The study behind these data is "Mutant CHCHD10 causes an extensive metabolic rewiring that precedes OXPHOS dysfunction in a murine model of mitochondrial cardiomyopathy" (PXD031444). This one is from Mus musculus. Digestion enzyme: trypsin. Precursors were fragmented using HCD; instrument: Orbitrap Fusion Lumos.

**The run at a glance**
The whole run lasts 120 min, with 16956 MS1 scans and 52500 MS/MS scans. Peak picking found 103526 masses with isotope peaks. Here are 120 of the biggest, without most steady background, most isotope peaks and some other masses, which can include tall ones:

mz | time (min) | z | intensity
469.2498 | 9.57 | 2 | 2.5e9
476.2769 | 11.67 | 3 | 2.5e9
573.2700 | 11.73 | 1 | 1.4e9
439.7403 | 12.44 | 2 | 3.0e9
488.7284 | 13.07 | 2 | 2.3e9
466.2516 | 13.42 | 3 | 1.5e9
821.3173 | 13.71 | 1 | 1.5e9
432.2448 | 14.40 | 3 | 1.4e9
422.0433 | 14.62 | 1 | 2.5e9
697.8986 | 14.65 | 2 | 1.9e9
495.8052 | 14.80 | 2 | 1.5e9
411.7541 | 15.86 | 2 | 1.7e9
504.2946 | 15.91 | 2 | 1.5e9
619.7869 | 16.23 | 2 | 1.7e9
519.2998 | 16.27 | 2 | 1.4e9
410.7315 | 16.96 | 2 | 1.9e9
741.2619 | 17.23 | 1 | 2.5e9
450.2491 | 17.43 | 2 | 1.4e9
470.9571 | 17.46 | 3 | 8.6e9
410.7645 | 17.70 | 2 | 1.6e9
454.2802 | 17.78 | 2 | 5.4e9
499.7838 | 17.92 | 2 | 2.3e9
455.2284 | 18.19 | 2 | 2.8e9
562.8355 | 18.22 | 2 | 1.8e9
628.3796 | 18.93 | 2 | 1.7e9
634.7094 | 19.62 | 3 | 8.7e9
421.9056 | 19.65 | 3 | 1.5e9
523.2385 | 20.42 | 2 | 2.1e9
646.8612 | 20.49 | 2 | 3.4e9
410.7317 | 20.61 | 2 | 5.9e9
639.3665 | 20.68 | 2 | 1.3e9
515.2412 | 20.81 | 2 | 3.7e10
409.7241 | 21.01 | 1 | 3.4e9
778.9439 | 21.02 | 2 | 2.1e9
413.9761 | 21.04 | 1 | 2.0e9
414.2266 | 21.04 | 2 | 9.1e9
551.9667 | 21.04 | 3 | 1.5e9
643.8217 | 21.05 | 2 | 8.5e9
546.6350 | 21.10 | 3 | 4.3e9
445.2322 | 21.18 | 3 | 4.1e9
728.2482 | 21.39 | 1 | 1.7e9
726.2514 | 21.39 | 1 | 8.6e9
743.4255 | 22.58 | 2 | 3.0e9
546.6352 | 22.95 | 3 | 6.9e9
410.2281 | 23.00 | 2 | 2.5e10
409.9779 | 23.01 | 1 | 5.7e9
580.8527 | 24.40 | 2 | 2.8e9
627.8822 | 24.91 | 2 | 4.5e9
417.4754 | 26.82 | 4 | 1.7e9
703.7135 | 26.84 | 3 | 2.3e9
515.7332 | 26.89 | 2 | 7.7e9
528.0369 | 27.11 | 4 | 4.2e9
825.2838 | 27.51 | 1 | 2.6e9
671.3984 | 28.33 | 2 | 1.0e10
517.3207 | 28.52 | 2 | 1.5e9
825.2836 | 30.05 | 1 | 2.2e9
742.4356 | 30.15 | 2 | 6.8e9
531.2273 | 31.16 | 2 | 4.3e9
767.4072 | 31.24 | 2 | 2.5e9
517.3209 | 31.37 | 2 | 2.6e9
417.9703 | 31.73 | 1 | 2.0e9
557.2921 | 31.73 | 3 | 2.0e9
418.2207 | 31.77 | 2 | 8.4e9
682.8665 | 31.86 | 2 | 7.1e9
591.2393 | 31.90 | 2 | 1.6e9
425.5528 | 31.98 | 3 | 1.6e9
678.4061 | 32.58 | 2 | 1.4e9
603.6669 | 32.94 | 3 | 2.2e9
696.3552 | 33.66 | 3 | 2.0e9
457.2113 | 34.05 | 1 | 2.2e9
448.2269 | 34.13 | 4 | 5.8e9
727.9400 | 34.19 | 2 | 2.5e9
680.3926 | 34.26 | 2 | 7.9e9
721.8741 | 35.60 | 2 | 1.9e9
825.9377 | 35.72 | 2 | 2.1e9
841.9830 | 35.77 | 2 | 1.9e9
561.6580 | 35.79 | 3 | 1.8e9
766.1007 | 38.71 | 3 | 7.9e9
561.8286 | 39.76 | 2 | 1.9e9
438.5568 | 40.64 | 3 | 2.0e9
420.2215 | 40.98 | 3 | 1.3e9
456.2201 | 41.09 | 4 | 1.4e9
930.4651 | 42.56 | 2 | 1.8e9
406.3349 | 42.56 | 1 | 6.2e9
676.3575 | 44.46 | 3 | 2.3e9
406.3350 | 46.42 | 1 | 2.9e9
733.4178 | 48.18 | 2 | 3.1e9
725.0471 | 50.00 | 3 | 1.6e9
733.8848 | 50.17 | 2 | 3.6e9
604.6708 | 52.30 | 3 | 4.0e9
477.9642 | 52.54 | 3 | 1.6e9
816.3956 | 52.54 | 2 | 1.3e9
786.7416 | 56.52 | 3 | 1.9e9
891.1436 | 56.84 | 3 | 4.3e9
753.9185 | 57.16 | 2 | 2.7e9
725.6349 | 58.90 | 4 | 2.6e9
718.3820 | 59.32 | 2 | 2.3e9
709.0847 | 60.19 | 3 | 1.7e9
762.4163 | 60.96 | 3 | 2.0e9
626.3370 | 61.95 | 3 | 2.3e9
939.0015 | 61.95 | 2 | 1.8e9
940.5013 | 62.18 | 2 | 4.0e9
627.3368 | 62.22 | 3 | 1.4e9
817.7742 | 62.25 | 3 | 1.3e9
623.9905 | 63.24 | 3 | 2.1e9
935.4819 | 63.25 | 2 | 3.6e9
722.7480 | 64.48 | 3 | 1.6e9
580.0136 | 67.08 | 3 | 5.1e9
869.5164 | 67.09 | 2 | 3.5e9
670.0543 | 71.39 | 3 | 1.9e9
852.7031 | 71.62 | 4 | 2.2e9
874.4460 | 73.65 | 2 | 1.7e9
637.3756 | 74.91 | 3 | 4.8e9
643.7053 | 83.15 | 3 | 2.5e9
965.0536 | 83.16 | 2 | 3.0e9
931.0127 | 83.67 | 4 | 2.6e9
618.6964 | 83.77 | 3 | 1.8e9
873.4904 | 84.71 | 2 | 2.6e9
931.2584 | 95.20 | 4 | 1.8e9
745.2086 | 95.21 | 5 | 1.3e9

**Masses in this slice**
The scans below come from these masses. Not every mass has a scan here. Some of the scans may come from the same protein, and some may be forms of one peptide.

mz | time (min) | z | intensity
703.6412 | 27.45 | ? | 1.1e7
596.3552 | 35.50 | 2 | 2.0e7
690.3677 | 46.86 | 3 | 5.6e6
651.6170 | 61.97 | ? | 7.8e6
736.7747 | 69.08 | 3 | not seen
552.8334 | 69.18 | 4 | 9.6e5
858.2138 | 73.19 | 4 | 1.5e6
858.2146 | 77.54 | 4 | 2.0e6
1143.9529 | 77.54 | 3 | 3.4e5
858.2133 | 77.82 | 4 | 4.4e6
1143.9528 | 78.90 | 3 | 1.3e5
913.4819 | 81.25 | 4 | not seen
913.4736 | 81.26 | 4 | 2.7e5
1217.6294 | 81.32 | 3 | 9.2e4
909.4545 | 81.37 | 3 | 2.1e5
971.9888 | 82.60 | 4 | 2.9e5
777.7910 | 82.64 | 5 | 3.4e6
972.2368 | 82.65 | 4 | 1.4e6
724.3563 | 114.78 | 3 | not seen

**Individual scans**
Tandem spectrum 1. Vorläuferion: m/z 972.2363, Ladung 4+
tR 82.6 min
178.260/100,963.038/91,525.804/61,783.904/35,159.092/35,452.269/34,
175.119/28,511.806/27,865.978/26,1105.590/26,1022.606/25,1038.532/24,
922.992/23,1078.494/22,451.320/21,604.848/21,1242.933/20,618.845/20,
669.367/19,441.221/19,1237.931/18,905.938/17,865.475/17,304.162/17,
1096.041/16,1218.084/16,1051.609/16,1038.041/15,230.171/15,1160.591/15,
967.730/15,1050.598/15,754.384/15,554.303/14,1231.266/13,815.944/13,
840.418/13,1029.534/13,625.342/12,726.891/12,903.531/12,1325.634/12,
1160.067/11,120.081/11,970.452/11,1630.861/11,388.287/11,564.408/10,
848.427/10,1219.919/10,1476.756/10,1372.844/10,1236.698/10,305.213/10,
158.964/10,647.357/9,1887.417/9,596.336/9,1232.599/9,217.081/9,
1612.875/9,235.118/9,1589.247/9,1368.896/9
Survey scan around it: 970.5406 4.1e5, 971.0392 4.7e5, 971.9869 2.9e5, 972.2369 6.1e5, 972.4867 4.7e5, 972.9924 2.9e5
Peaks accounted for:
175.119	y1
304.162	y2
441.221	y3
554.303	y4
625.342	y5
754.384	y6
1630.861	y11
815.944	y11²⁺
865.475	y12²⁺
922.992	y13²⁺
1038.041	y15²⁺
1160.067	y17²⁺
903.531	b6
452.269	b6²⁺
1050.598	b7
525.804	b7²⁺
618.845	b8²⁺
669.367	b9²⁺
783.904	b11²⁺
848.427	b12²⁺
905.938	b13²⁺
970.452	b14²⁺
1078.494	b16²⁺
1612.875	y11-H2O
1022.606	a7
967.730	parent-NH3⁴⁺
217.081	TD internal
120.081	immonium F
159.092	immonium W
305.213	tag ion
865.978	y12²⁺+i
1051.609	b7+i
Top hit: [TMTpro]-RGTGINFWTNDEDETDVSEEVK[TMTpro]EALHER at M+1, 99%

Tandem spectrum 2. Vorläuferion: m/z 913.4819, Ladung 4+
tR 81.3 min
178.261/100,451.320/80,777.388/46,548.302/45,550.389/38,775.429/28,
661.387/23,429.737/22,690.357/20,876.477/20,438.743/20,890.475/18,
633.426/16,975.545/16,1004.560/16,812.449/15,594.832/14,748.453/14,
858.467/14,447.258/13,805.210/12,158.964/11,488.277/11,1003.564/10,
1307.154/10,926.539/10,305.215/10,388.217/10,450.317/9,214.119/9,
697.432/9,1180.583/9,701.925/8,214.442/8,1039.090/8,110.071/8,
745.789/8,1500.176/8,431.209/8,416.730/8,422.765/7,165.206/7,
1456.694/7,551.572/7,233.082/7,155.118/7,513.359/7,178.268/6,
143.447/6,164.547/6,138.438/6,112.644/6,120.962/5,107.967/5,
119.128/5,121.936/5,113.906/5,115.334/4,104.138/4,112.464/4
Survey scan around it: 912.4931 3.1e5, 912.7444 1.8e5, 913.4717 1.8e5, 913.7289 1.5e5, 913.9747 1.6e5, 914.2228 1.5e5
Peaks accounted for:
451.320	y1
550.389	y2
697.432	y3
812.449	y4
548.302	b3
661.387	b4
775.429	b5
876.477	b6
975.545	b7
633.426	y3-CH4SO
748.453	y4-CH4SO
690.357	y9-NH3²⁺
858.467	b6-H2O
110.071	immonium H
305.215	tag ion
Top hit: [TMTpro]-GADINTVNVDGLTALHQAC[Carbamidomethyl]IDENLDM[Oxidation]VK[TMTpro], 90%

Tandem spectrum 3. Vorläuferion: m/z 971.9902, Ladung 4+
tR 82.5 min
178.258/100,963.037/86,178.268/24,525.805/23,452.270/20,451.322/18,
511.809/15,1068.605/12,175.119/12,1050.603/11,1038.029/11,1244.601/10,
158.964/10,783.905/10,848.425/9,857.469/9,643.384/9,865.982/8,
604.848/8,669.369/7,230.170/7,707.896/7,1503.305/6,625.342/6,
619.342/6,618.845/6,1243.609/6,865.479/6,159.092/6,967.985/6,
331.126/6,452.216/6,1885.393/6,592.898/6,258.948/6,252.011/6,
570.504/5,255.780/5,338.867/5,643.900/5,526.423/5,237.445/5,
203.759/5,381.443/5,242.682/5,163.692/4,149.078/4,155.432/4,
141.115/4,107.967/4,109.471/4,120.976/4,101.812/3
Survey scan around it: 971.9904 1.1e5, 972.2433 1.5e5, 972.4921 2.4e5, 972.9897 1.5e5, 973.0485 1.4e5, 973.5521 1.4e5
Peaks accounted for:
175.119	y1
625.342	y5
643.384	y8²⁺
707.896	y9²⁺
865.479	y12²⁺
1038.029	y15²⁺
452.270	b6²⁺
1050.603	b7
525.805	b7²⁺
618.845	b8²⁺
669.369	b9²⁺
783.905	b11²⁺
848.425	b12²⁺
331.126	TND internal
159.092	immonium W
619.342	b8²⁺+i
865.982	y12²⁺+i
Top hit: [TMTpro]-RGTGINFWTNDEDETDVSEEVK[TMTpro]EALHER, 90%

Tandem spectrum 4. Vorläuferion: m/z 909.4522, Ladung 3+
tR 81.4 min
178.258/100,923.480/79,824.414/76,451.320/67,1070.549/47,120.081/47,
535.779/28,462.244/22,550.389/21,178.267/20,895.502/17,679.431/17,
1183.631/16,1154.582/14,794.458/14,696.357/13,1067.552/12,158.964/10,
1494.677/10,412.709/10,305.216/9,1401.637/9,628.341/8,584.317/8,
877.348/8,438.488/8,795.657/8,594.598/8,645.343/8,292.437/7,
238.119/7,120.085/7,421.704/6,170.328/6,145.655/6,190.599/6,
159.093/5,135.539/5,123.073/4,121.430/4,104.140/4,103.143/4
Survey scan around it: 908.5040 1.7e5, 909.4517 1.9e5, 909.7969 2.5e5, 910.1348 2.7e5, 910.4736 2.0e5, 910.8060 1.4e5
Peaks accounted for:
451.320	y1
550.389	y2
679.431	y3
794.458	y4
895.502	y5
1067.552	y7
1154.582	y8
1401.637	y10
696.357	b3
824.414	b5
923.480	b6
1070.549	b7
1183.631	b8
120.081	immonium F
305.216	tag ion
Top hit: [TMTpro]-FEDGAVFLAAC[Carbamidomethyl]SSGDTDEVK[TMTpro], 99%

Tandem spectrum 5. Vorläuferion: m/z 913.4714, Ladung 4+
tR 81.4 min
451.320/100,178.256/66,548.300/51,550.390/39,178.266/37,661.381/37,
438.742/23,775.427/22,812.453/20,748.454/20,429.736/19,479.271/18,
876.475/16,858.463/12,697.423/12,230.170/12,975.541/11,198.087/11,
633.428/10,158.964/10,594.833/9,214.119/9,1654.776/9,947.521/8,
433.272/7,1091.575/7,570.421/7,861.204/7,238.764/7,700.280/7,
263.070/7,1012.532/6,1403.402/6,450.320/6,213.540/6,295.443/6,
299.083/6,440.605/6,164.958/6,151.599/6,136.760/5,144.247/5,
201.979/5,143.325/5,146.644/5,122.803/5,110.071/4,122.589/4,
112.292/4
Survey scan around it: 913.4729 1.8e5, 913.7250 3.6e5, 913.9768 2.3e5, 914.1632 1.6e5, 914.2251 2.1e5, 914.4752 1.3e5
The same precursor as scan 2 and at about the same time. Shared peaks include scan 2's b4, b5, b6, b7, y1, y2, y3 and y4.
Peaks accounted for:
451.320	y1
550.390	y2
697.423	y3
812.453	y4
433.272	b2
548.300	b3
661.381	b4
775.427	b5
876.475	b6
975.541	b7
1012.532	b17²⁺
633.428	y3-CH4SO
748.454	y4-CH4SO
858.463	b6-H2O
214.119	VN internal
263.070	DM[Oxidation] internal
110.071	immonium H
Top hit: [TMTpro]-GADINTVNVDGLTALHQAC[Carbamidomethyl]IDENLDM[Oxidation]VK[TMTpro], 90%

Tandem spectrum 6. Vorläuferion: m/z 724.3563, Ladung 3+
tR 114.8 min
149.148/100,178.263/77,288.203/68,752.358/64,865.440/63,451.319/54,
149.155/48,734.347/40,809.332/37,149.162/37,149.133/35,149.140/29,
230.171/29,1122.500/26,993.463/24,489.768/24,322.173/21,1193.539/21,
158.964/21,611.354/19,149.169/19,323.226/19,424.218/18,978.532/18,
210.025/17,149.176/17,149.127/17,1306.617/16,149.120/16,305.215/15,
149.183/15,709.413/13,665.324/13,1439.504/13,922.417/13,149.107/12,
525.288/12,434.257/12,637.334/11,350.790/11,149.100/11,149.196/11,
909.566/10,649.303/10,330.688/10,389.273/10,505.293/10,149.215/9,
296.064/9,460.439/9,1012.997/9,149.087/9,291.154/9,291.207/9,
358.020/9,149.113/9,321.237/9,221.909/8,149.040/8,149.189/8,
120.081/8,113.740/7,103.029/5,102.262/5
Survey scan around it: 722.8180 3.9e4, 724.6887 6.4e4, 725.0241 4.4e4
Peaks accounted for:
288.203	y2
649.303	y5
809.332	y6
922.417	y7
993.463	y8
1122.500	y9
1193.539	y10
1306.617	y11
434.257	b1
505.293	b2
665.324	b3
752.358	b4
865.440	b5
978.532	b6
734.347	b4-H2O
637.334	a3
305.215	tag ion
Top hit: [TMTpro]-EAC[Carbamidomethyl]SILAEALC[Carbamidomethyl]DMDIR, 99%

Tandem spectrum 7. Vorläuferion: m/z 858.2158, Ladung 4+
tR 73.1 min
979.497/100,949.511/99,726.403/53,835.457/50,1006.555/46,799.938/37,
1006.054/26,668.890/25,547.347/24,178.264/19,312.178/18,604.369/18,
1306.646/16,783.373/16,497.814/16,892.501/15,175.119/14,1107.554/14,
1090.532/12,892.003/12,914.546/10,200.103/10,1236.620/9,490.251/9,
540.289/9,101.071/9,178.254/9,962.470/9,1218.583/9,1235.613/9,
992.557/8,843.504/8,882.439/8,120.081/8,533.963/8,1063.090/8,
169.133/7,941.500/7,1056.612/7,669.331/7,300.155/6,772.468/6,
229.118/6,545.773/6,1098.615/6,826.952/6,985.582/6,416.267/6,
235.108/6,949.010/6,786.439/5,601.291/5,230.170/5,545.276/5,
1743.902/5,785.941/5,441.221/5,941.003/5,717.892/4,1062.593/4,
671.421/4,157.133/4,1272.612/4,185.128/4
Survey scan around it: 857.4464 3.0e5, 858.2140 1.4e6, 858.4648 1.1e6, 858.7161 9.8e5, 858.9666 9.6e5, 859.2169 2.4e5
Peaks accounted for:
175.119	y1
312.178	y2
441.221	y3
540.289	y4
669.331	y5
783.373	y6
882.439	y7
979.497	y8
490.251	y8²⁺
1107.554	y9
1235.613	y10
1306.646	y11
497.814	b3²⁺
547.347	b4²⁺
604.369	b5²⁺
668.890	b6²⁺
726.403	b7²⁺
799.938	b8²⁺
835.457	b9²⁺
892.003	b10²⁺
949.511	b11²⁺
1006.054	b12²⁺
1062.593	b13²⁺
962.470	y8-NH3
1090.532	y9-NH3
545.276	y9-H2O²⁺
545.773	y9-NH3²⁺
1218.583	y10-NH3
1743.902	y15-NH3
717.892	b7-NH3²⁺
941.003	b11-NH3²⁺
157.133	AI-CO internal
185.128	AI internal
200.103	AQ internal
229.118	EV internal
300.155	AID internal
101.071	immonium Q
120.081	immonium F
892.501	b10²⁺+i
941.500	b11-NH3²⁺+i
1006.555	b12²⁺+i
1063.090	b13²⁺+i
1236.620	y10+i
Top hit: [TMTpro]-QK[TMTpro]EVNEN[Deamidated]FAIDLIAQQPVNEVEHR, 98%

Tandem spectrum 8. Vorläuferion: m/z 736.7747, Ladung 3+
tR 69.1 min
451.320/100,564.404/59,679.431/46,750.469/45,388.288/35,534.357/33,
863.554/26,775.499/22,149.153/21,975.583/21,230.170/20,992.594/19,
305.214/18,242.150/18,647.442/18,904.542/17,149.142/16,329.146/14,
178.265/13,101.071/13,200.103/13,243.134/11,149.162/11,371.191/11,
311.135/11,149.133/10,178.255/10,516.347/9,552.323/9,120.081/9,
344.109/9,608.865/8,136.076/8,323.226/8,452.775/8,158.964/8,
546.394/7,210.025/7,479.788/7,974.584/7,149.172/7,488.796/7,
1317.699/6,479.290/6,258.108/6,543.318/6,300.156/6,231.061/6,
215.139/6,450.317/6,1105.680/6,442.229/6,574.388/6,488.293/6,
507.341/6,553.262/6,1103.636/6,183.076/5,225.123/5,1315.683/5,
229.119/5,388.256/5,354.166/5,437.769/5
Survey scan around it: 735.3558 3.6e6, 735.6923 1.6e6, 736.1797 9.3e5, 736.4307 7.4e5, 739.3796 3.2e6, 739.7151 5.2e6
Peaks accounted for:
451.320	y1
564.404	y2
679.431	y3
750.469	y4
863.554	y5
992.594	y6
1105.680	y7
534.357	b2
647.442	b3
775.499	b4
388.256	b4²⁺
904.542	b5
452.775	b5²⁺
975.583	b6
488.293	b6²⁺
1103.636	b7
552.323	b7²⁺
608.865	b8²⁺
546.394	y2-H2O
974.584	y6-H2O
516.347	b2-H2O
479.290	b6-H2O²⁺
543.318	b7-H2O²⁺
200.103	AQ internal
215.139	LE-CO internal
225.123	LE-H2O internal
229.119	DI internal
242.150	LQ internal
243.134	LE internal
258.108	QE internal
300.156	LAD internal
311.135	QEA-H2O internal
329.146	QEA internal
371.191	LQE internal
442.229	LQEA internal
101.071	immonium Q
305.214	tag ion
479.788	b6-H2O²⁺+i
488.796	b6²⁺+i
Top hit: TK[TMTpro]LQEAQLELADIK[TMTpro], 99%

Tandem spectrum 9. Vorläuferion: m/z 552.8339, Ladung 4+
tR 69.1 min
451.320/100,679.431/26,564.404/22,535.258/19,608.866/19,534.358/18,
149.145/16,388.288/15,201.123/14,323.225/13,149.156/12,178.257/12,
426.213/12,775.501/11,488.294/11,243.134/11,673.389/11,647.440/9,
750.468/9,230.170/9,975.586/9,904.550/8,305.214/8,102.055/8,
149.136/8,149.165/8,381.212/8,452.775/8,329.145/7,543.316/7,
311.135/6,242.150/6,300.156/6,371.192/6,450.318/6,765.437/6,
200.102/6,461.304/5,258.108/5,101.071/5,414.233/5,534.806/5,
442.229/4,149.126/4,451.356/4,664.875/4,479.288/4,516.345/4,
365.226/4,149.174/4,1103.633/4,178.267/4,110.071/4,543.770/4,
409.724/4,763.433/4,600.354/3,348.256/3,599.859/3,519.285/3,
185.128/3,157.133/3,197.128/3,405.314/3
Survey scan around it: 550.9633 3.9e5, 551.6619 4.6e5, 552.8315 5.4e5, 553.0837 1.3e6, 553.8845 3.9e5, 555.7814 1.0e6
The same neutral mass as scan 8, at another charge and at about the same time. The peaks in common include scan 8's b6, b6²⁺, b7, b8²⁺, y1, y2, y3 and y4.
Peaks accounted for:
451.320	y1
564.404	y2
679.431	y3
750.468	y4
534.358	b2
647.440	b3
775.501	b4
904.550	b5
452.775	b5²⁺
975.586	b6
488.294	b6²⁺
1103.633	b7
608.866	b8²⁺
673.389	b9²⁺
516.345	b2-H2O
479.288	b6-H2O²⁺
543.316	b7-H2O²⁺
599.859	b8-H2O²⁺
600.354	b8-NH3²⁺
664.875	b9-NH3²⁺
157.133	LA-CO internal
185.128	LA internal
200.102	AQ internal
242.150	LQ internal
243.134	LE internal
258.108	QE internal
300.156	LAD internal
311.135	QEA-H2O internal
329.145	QEA internal
371.192	LQE internal
442.229	LQEA internal
101.071	immonium Q
102.055	immonium E
305.214	tag ion
Top hit: TK[TMTpro]LQEAQLELADIK[TMTpro], 99%

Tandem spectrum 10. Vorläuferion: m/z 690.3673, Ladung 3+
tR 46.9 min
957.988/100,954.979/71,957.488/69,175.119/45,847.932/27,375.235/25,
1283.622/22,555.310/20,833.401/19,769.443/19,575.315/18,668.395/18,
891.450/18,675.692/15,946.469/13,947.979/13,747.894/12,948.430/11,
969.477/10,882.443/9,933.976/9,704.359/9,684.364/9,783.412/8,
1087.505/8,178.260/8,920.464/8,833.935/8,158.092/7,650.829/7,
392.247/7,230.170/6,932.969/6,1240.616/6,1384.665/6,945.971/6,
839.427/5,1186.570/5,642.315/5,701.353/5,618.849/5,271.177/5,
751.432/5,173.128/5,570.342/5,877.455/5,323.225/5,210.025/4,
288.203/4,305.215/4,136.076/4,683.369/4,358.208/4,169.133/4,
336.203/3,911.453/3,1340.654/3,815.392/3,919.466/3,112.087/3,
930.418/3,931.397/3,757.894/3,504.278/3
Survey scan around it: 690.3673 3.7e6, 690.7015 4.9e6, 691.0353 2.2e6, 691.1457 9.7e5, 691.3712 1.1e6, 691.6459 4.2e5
Peaks accounted for:
175.119	y1
288.203	y2
375.235	y3
504.278	y4
575.315	y5
704.359	y6
833.401	y7
948.430	y8
650.829	y11²⁺
701.353	y12²⁺
757.894	y13²⁺
839.427	y14²⁺
392.247	b1
555.310	b2
668.395	b3
769.443	b4
618.849	b8²⁺
683.369	b9²⁺
747.894	b10²⁺
783.412	b11²⁺
847.932	b12²⁺
891.450	b13²⁺
158.092	y1-NH3
271.177	y2-NH3
358.208	y3-NH3
815.392	y7-H2O
930.418	y8-H2O
931.397	y8-NH3
1087.505	y9-NH3
1186.570	y10-NH3
1283.622	y11-NH3
642.315	y11-NH3²⁺
1384.665	y12-NH3
751.432	b4-H2O
882.443	b13-H2O²⁺
684.364	parent-H2O³⁺
112.087	immonium R-NH3
136.076	immonium Y
305.215	tag ion
Top hit: [TMTpro]-SYLTPVRDEEAESLR, 99%

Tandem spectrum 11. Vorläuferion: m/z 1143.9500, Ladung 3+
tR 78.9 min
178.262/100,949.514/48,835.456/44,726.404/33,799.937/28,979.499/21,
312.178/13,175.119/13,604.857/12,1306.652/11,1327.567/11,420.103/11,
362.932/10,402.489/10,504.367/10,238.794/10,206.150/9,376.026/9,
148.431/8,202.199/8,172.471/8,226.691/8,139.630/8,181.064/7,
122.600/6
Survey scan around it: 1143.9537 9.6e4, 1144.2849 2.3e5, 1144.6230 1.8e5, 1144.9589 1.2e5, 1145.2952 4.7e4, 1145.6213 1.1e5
Same neutral mass as scan 7, in a different charge state, but 6 min later. A modification may sit on another residue here, which would move the fragments between the two sites. Recurring here: that scan's b7²⁺, b8²⁺, b9²⁺, b11²⁺, y1, y2, y8 and y11.
Peaks accounted for:
175.119	y1
312.178	y2
979.499	y8
1306.652	y11
604.857	b5²⁺
726.404	b7²⁺
799.937	b8²⁺
835.456	b9²⁺
949.514	b11²⁺
Top hit: [TMTpro]-QK[TMTpro]EVN[Deamidated]ENFAIDLIAQQPVNEVEHR, 65%; else [TMTpro]-Q[Deamidated]K[TMTpro]EVNENFAIDLIAQQPVNEVEHR, 15%; else [TMTpro]-QK[TMTpro]EVNEN[Deamidated]FAIDLIAQQPVNEVEHR, 10%
Too few site-determining ions to place the modification firmly.

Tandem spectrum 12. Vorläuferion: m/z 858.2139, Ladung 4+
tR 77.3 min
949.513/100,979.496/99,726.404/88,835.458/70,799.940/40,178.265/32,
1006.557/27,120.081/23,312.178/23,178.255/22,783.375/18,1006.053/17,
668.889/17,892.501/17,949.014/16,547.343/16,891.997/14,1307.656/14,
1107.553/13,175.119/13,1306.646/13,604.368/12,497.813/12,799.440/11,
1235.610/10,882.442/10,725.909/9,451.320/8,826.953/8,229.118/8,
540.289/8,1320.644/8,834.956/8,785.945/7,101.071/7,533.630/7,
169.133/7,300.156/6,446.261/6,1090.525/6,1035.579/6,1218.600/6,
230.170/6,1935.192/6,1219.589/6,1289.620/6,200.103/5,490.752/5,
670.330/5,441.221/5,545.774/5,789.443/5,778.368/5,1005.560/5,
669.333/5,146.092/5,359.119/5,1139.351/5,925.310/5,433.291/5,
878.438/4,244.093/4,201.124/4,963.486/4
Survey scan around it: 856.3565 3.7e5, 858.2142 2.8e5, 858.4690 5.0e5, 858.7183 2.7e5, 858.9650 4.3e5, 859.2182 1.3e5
Same precursor as scan 7, but 4 min later. Shared peaks include that scan's y4, y5, y6, y7, y8, y9, y10 and y11.
Peaks accounted for:
175.119	y1
312.178	y2
441.221	y3
540.289	y4
669.333	y5
783.375	y6
882.442	y7
979.496	y8
1107.553	y9
1235.610	y10
1306.646	y11
1218.600	y21²⁺
433.291	b2²⁺
497.813	b3²⁺
547.343	b4²⁺
604.368	b5²⁺
668.889	b6²⁺
726.404	b7²⁺
799.940	b8²⁺
835.458	b9²⁺
891.997	b10²⁺
949.513	b11²⁺
1006.053	b12²⁺
1090.525	y9-NH3
1289.620	y11-NH3
200.103	AQ internal
201.124	EV-CO internal
229.118	EV internal
244.093	NE internal
300.156	AID internal
359.119	NEN[Deamidated] internal
101.071	immonium Q
120.081	immonium F
892.501	b10²⁺+i
1006.557	b12²⁺+i
1307.656	y11+i
Top hit: [TMTpro]-QK[TMTpro]EVNEN[Deamidated]FAIDLIAQQPVNEVEHR, 95%

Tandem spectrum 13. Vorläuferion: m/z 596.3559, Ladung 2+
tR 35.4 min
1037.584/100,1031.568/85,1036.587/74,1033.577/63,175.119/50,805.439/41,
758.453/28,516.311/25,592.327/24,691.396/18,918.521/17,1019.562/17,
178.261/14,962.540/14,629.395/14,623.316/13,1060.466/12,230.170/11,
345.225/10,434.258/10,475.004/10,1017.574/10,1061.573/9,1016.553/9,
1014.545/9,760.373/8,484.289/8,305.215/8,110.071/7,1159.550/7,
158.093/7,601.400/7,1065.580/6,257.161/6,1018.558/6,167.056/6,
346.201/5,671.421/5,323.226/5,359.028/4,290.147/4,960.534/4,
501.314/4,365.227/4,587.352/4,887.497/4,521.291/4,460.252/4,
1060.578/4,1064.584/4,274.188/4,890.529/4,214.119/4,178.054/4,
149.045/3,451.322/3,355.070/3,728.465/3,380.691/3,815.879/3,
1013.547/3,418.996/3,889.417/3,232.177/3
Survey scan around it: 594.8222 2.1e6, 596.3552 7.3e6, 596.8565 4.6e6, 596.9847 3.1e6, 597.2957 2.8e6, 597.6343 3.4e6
Peaks accounted for:
175.119	y1
274.188	y2
501.314	y4
671.421	y6
758.453	y7
434.258	b1
521.291	b2
592.327	b3
691.396	b4
805.439	b5
918.521	b6
158.093	y1-NH3
257.161	y2-NH3
484.289	y4-NH3
890.529	a6
587.352	parent-H2O²⁺
305.215	tag ion
Top hit: [TMTpro]-ESAVNLVR, 99%

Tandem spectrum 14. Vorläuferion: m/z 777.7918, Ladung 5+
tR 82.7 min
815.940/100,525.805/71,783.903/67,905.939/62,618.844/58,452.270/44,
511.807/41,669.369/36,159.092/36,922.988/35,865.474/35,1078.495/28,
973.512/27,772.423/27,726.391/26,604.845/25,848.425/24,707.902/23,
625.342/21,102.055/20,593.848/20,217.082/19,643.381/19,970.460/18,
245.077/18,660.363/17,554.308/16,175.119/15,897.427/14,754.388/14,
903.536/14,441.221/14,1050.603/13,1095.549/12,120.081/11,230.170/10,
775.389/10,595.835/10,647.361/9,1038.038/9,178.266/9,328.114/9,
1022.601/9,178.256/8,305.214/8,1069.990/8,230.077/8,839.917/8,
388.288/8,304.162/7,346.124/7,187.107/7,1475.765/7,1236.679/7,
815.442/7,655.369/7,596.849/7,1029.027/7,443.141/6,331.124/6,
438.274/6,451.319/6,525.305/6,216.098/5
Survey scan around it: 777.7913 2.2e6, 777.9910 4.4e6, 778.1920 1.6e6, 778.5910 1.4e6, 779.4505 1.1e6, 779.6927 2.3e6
The same neutral mass as scan 3, at another charge and at about the same time. Recurring here: scan 3's b11²⁺, b12²⁺, y1, y5, y8²⁺, y9²⁺, y12²⁺ and y15²⁺.
Peaks accounted for:
175.119	y1
304.162	y2
441.221	y3
554.308	y4
625.342	y5
754.388	y6
593.848	y7²⁺
643.381	y8²⁺
707.902	y9²⁺
772.423	y10²⁺
815.940	y11²⁺
865.474	y12²⁺
922.988	y13²⁺
973.512	y14²⁺
1038.038	y15²⁺
1095.549	y16²⁺
903.536	b6
452.270	b6²⁺
1050.603	b7
525.805	b7²⁺
1236.679	b8
618.844	b8²⁺
669.369	b9²⁺
726.391	b10²⁺
783.903	b11²⁺
848.425	b12²⁺
905.939	b13²⁺
970.460	b14²⁺
1078.495	b16²⁺
1029.027	y15-H2O²⁺
660.363	b9-H2O²⁺
775.389	b11-NH3²⁺
839.917	b12-NH3²⁺
897.427	b13-NH3²⁺
1069.990	b16-NH3²⁺
1022.601	a7
187.107	VS internal
216.098	TN internal
217.082	TD internal
230.077	ND internal
245.077	DE internal
328.114	DET-H2O internal
331.124	TND internal
346.124	DET internal
102.055	immonium E
120.081	immonium F
159.092	immonium W
305.214	tag ion
Top hit: [TMTpro]-RGTGINFWTNDEDETDVSEEVK[TMTpro]EALHER, 99%

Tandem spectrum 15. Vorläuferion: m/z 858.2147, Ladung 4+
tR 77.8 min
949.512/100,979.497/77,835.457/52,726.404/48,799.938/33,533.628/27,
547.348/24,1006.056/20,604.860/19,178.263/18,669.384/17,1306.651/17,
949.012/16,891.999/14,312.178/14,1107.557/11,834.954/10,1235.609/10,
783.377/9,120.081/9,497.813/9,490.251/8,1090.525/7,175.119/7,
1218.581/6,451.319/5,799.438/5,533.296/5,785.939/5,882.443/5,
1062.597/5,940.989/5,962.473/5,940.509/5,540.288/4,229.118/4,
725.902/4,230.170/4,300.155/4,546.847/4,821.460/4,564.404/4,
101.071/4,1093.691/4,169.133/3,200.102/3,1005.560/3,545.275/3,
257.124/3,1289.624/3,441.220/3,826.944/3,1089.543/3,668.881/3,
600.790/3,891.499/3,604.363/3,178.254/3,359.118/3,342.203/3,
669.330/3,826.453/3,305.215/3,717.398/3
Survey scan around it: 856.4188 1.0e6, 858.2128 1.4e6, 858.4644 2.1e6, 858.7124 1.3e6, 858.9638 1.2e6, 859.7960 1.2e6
The same precursor as scan 12. A modification may sit on another residue here, which would move the fragments between the two sites. Shared peaks include that scan's y4, y5, y6, y7, y8, y9, y10 and y11.
Peaks accounted for:
175.119	y1
312.178	y2
441.220	y3
540.288	y4
669.330	y5
783.377	y6
882.443	y7
979.497	y8
490.251	y8²⁺
1107.557	y9
1235.609	y10
1306.651	y11
497.813	b3²⁺
1093.691	b4
547.348	b4²⁺
604.860	b5²⁺
669.384	b6²⁺
726.404	b7²⁺
799.938	b8²⁺
835.457	b9²⁺
891.999	b10²⁺
949.512	b11²⁺
1006.056	b12²⁺
1062.597	b13²⁺
962.473	y8-NH3
1089.543	y9-H2O
1090.525	y9-NH3
545.275	y9-H2O²⁺
1218.581	y10-NH3
1289.624	y11-NH3
717.398	b7-H2O²⁺
826.453	b9-H2O²⁺
826.944	b9-NH3²⁺
940.509	b11-H2O²⁺
200.102	AQ internal
229.118	EV internal
257.124	QQ internal
300.155	AID internal
342.203	IDL internal
359.118	N[Deamidated]EN internal
101.071	immonium Q
120.081	immonium F
305.215	tag ion
Top hit: [TMTpro]-QK[TMTpro]EVN[Deamidated]ENFAIDLIAQQPVNEVEHR, 85%; else [TMTpro]-QK[TMTpro]EVNEN[Deamidated]FAIDLIAQQPVNEVEHR, 10%
Too few site-determining ions to place the modification firmly.

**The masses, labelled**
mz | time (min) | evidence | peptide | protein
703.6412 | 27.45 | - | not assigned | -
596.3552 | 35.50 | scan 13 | [TMTpro]-ESAVNLVR | Ppp1r12b
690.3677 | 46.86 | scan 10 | [TMTpro]-SYLTPVRDEEAESLR | Ppp1r12b
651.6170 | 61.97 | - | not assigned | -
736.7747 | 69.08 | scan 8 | TK[TMTpro]LQEAQLELADIK[TMTpro] | Ppp1r12b
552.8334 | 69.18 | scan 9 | TK[TMTpro]LQEAQLELADIK[TMTpro] | Ppp1r12b
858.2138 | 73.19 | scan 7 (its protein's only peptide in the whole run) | [TMTpro]-QK[TMTpro]EVNEN[Deamidated]FAIDLIAQQPVNEVEHR | Ndufs6 (rests on one peptide)
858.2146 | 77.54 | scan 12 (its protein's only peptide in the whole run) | [TMTpro]-QK[TMTpro]EVNEN[Deamidated]FAIDLIAQQPVNEVEHR | Ndufs6 (rests on one peptide)
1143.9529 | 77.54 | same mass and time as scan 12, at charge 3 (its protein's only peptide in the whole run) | [TMTpro]-QK[TMTpro]EVNEN[Deamidated]FAIDLIAQQPVNEVEHR | Ndufs6 (rests on one peptide)
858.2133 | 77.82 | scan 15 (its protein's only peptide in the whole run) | [TMTpro]-QK[TMTpro]EVN[Deamidated]ENFAIDLIAQQPVNEVEHR (site uncertain) | Ndufs6 (rests on one peptide)
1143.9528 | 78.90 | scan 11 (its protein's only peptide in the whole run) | [TMTpro]-QK[TMTpro]EVN[Deamidated]ENFAIDLIAQQPVNEVEHR (site uncertain) | Ndufs6 (rests on one peptide)
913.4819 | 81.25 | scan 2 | [TMTpro]-GADINTVNVDGLTALHQAC[Carbamidomethyl]IDENLDM[Oxidation]VK[TMTpro] | Ppp1r12b
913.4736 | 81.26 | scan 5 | [TMTpro]-GADINTVNVDGLTALHQAC[Carbamidomethyl]IDENLDM[Oxidation]VK[TMTpro] | Ppp1r12b
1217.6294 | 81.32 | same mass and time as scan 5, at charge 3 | [TMTpro]-GADINTVNVDGLTALHQAC[Carbamidomethyl]IDENLDM[Oxidation]VK[TMTpro] | Ppp1r12b
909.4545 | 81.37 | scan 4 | [TMTpro]-FEDGAVFLAAC[Carbamidomethyl]SSGDTDEVK[TMTpro] | Ppp1r12b
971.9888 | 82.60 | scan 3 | [TMTpro]-RGTGINFWTNDEDETDVSEEVK[TMTpro]EALHER | Ppp1r12b
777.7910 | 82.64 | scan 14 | [TMTpro]-RGTGINFWTNDEDETDVSEEVK[TMTpro]EALHER | Ppp1r12b
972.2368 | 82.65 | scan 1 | [TMTpro]-RGTGINFWTNDEDETDVSEEVK[TMTpro]EALHER at M+1 | Ppp1r12b
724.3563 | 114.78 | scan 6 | [TMTpro]-EAC[Carbamidomethyl]SILAEALC[Carbamidomethyl]DMDIR | Ppp1r12b

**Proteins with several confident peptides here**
- Scans 1, 2, 3, 4, 5, 6, 8, 9, 10, 13 and 14: 7 peptides of Protein phosphatase 1 regulatory subunit 12B (Ppp1r12b, Q8BG95). These scans cover residues 56-75, 81-108, 264-279, 514-521, 617-631, 800-827 and 892-905 of its 976 residues.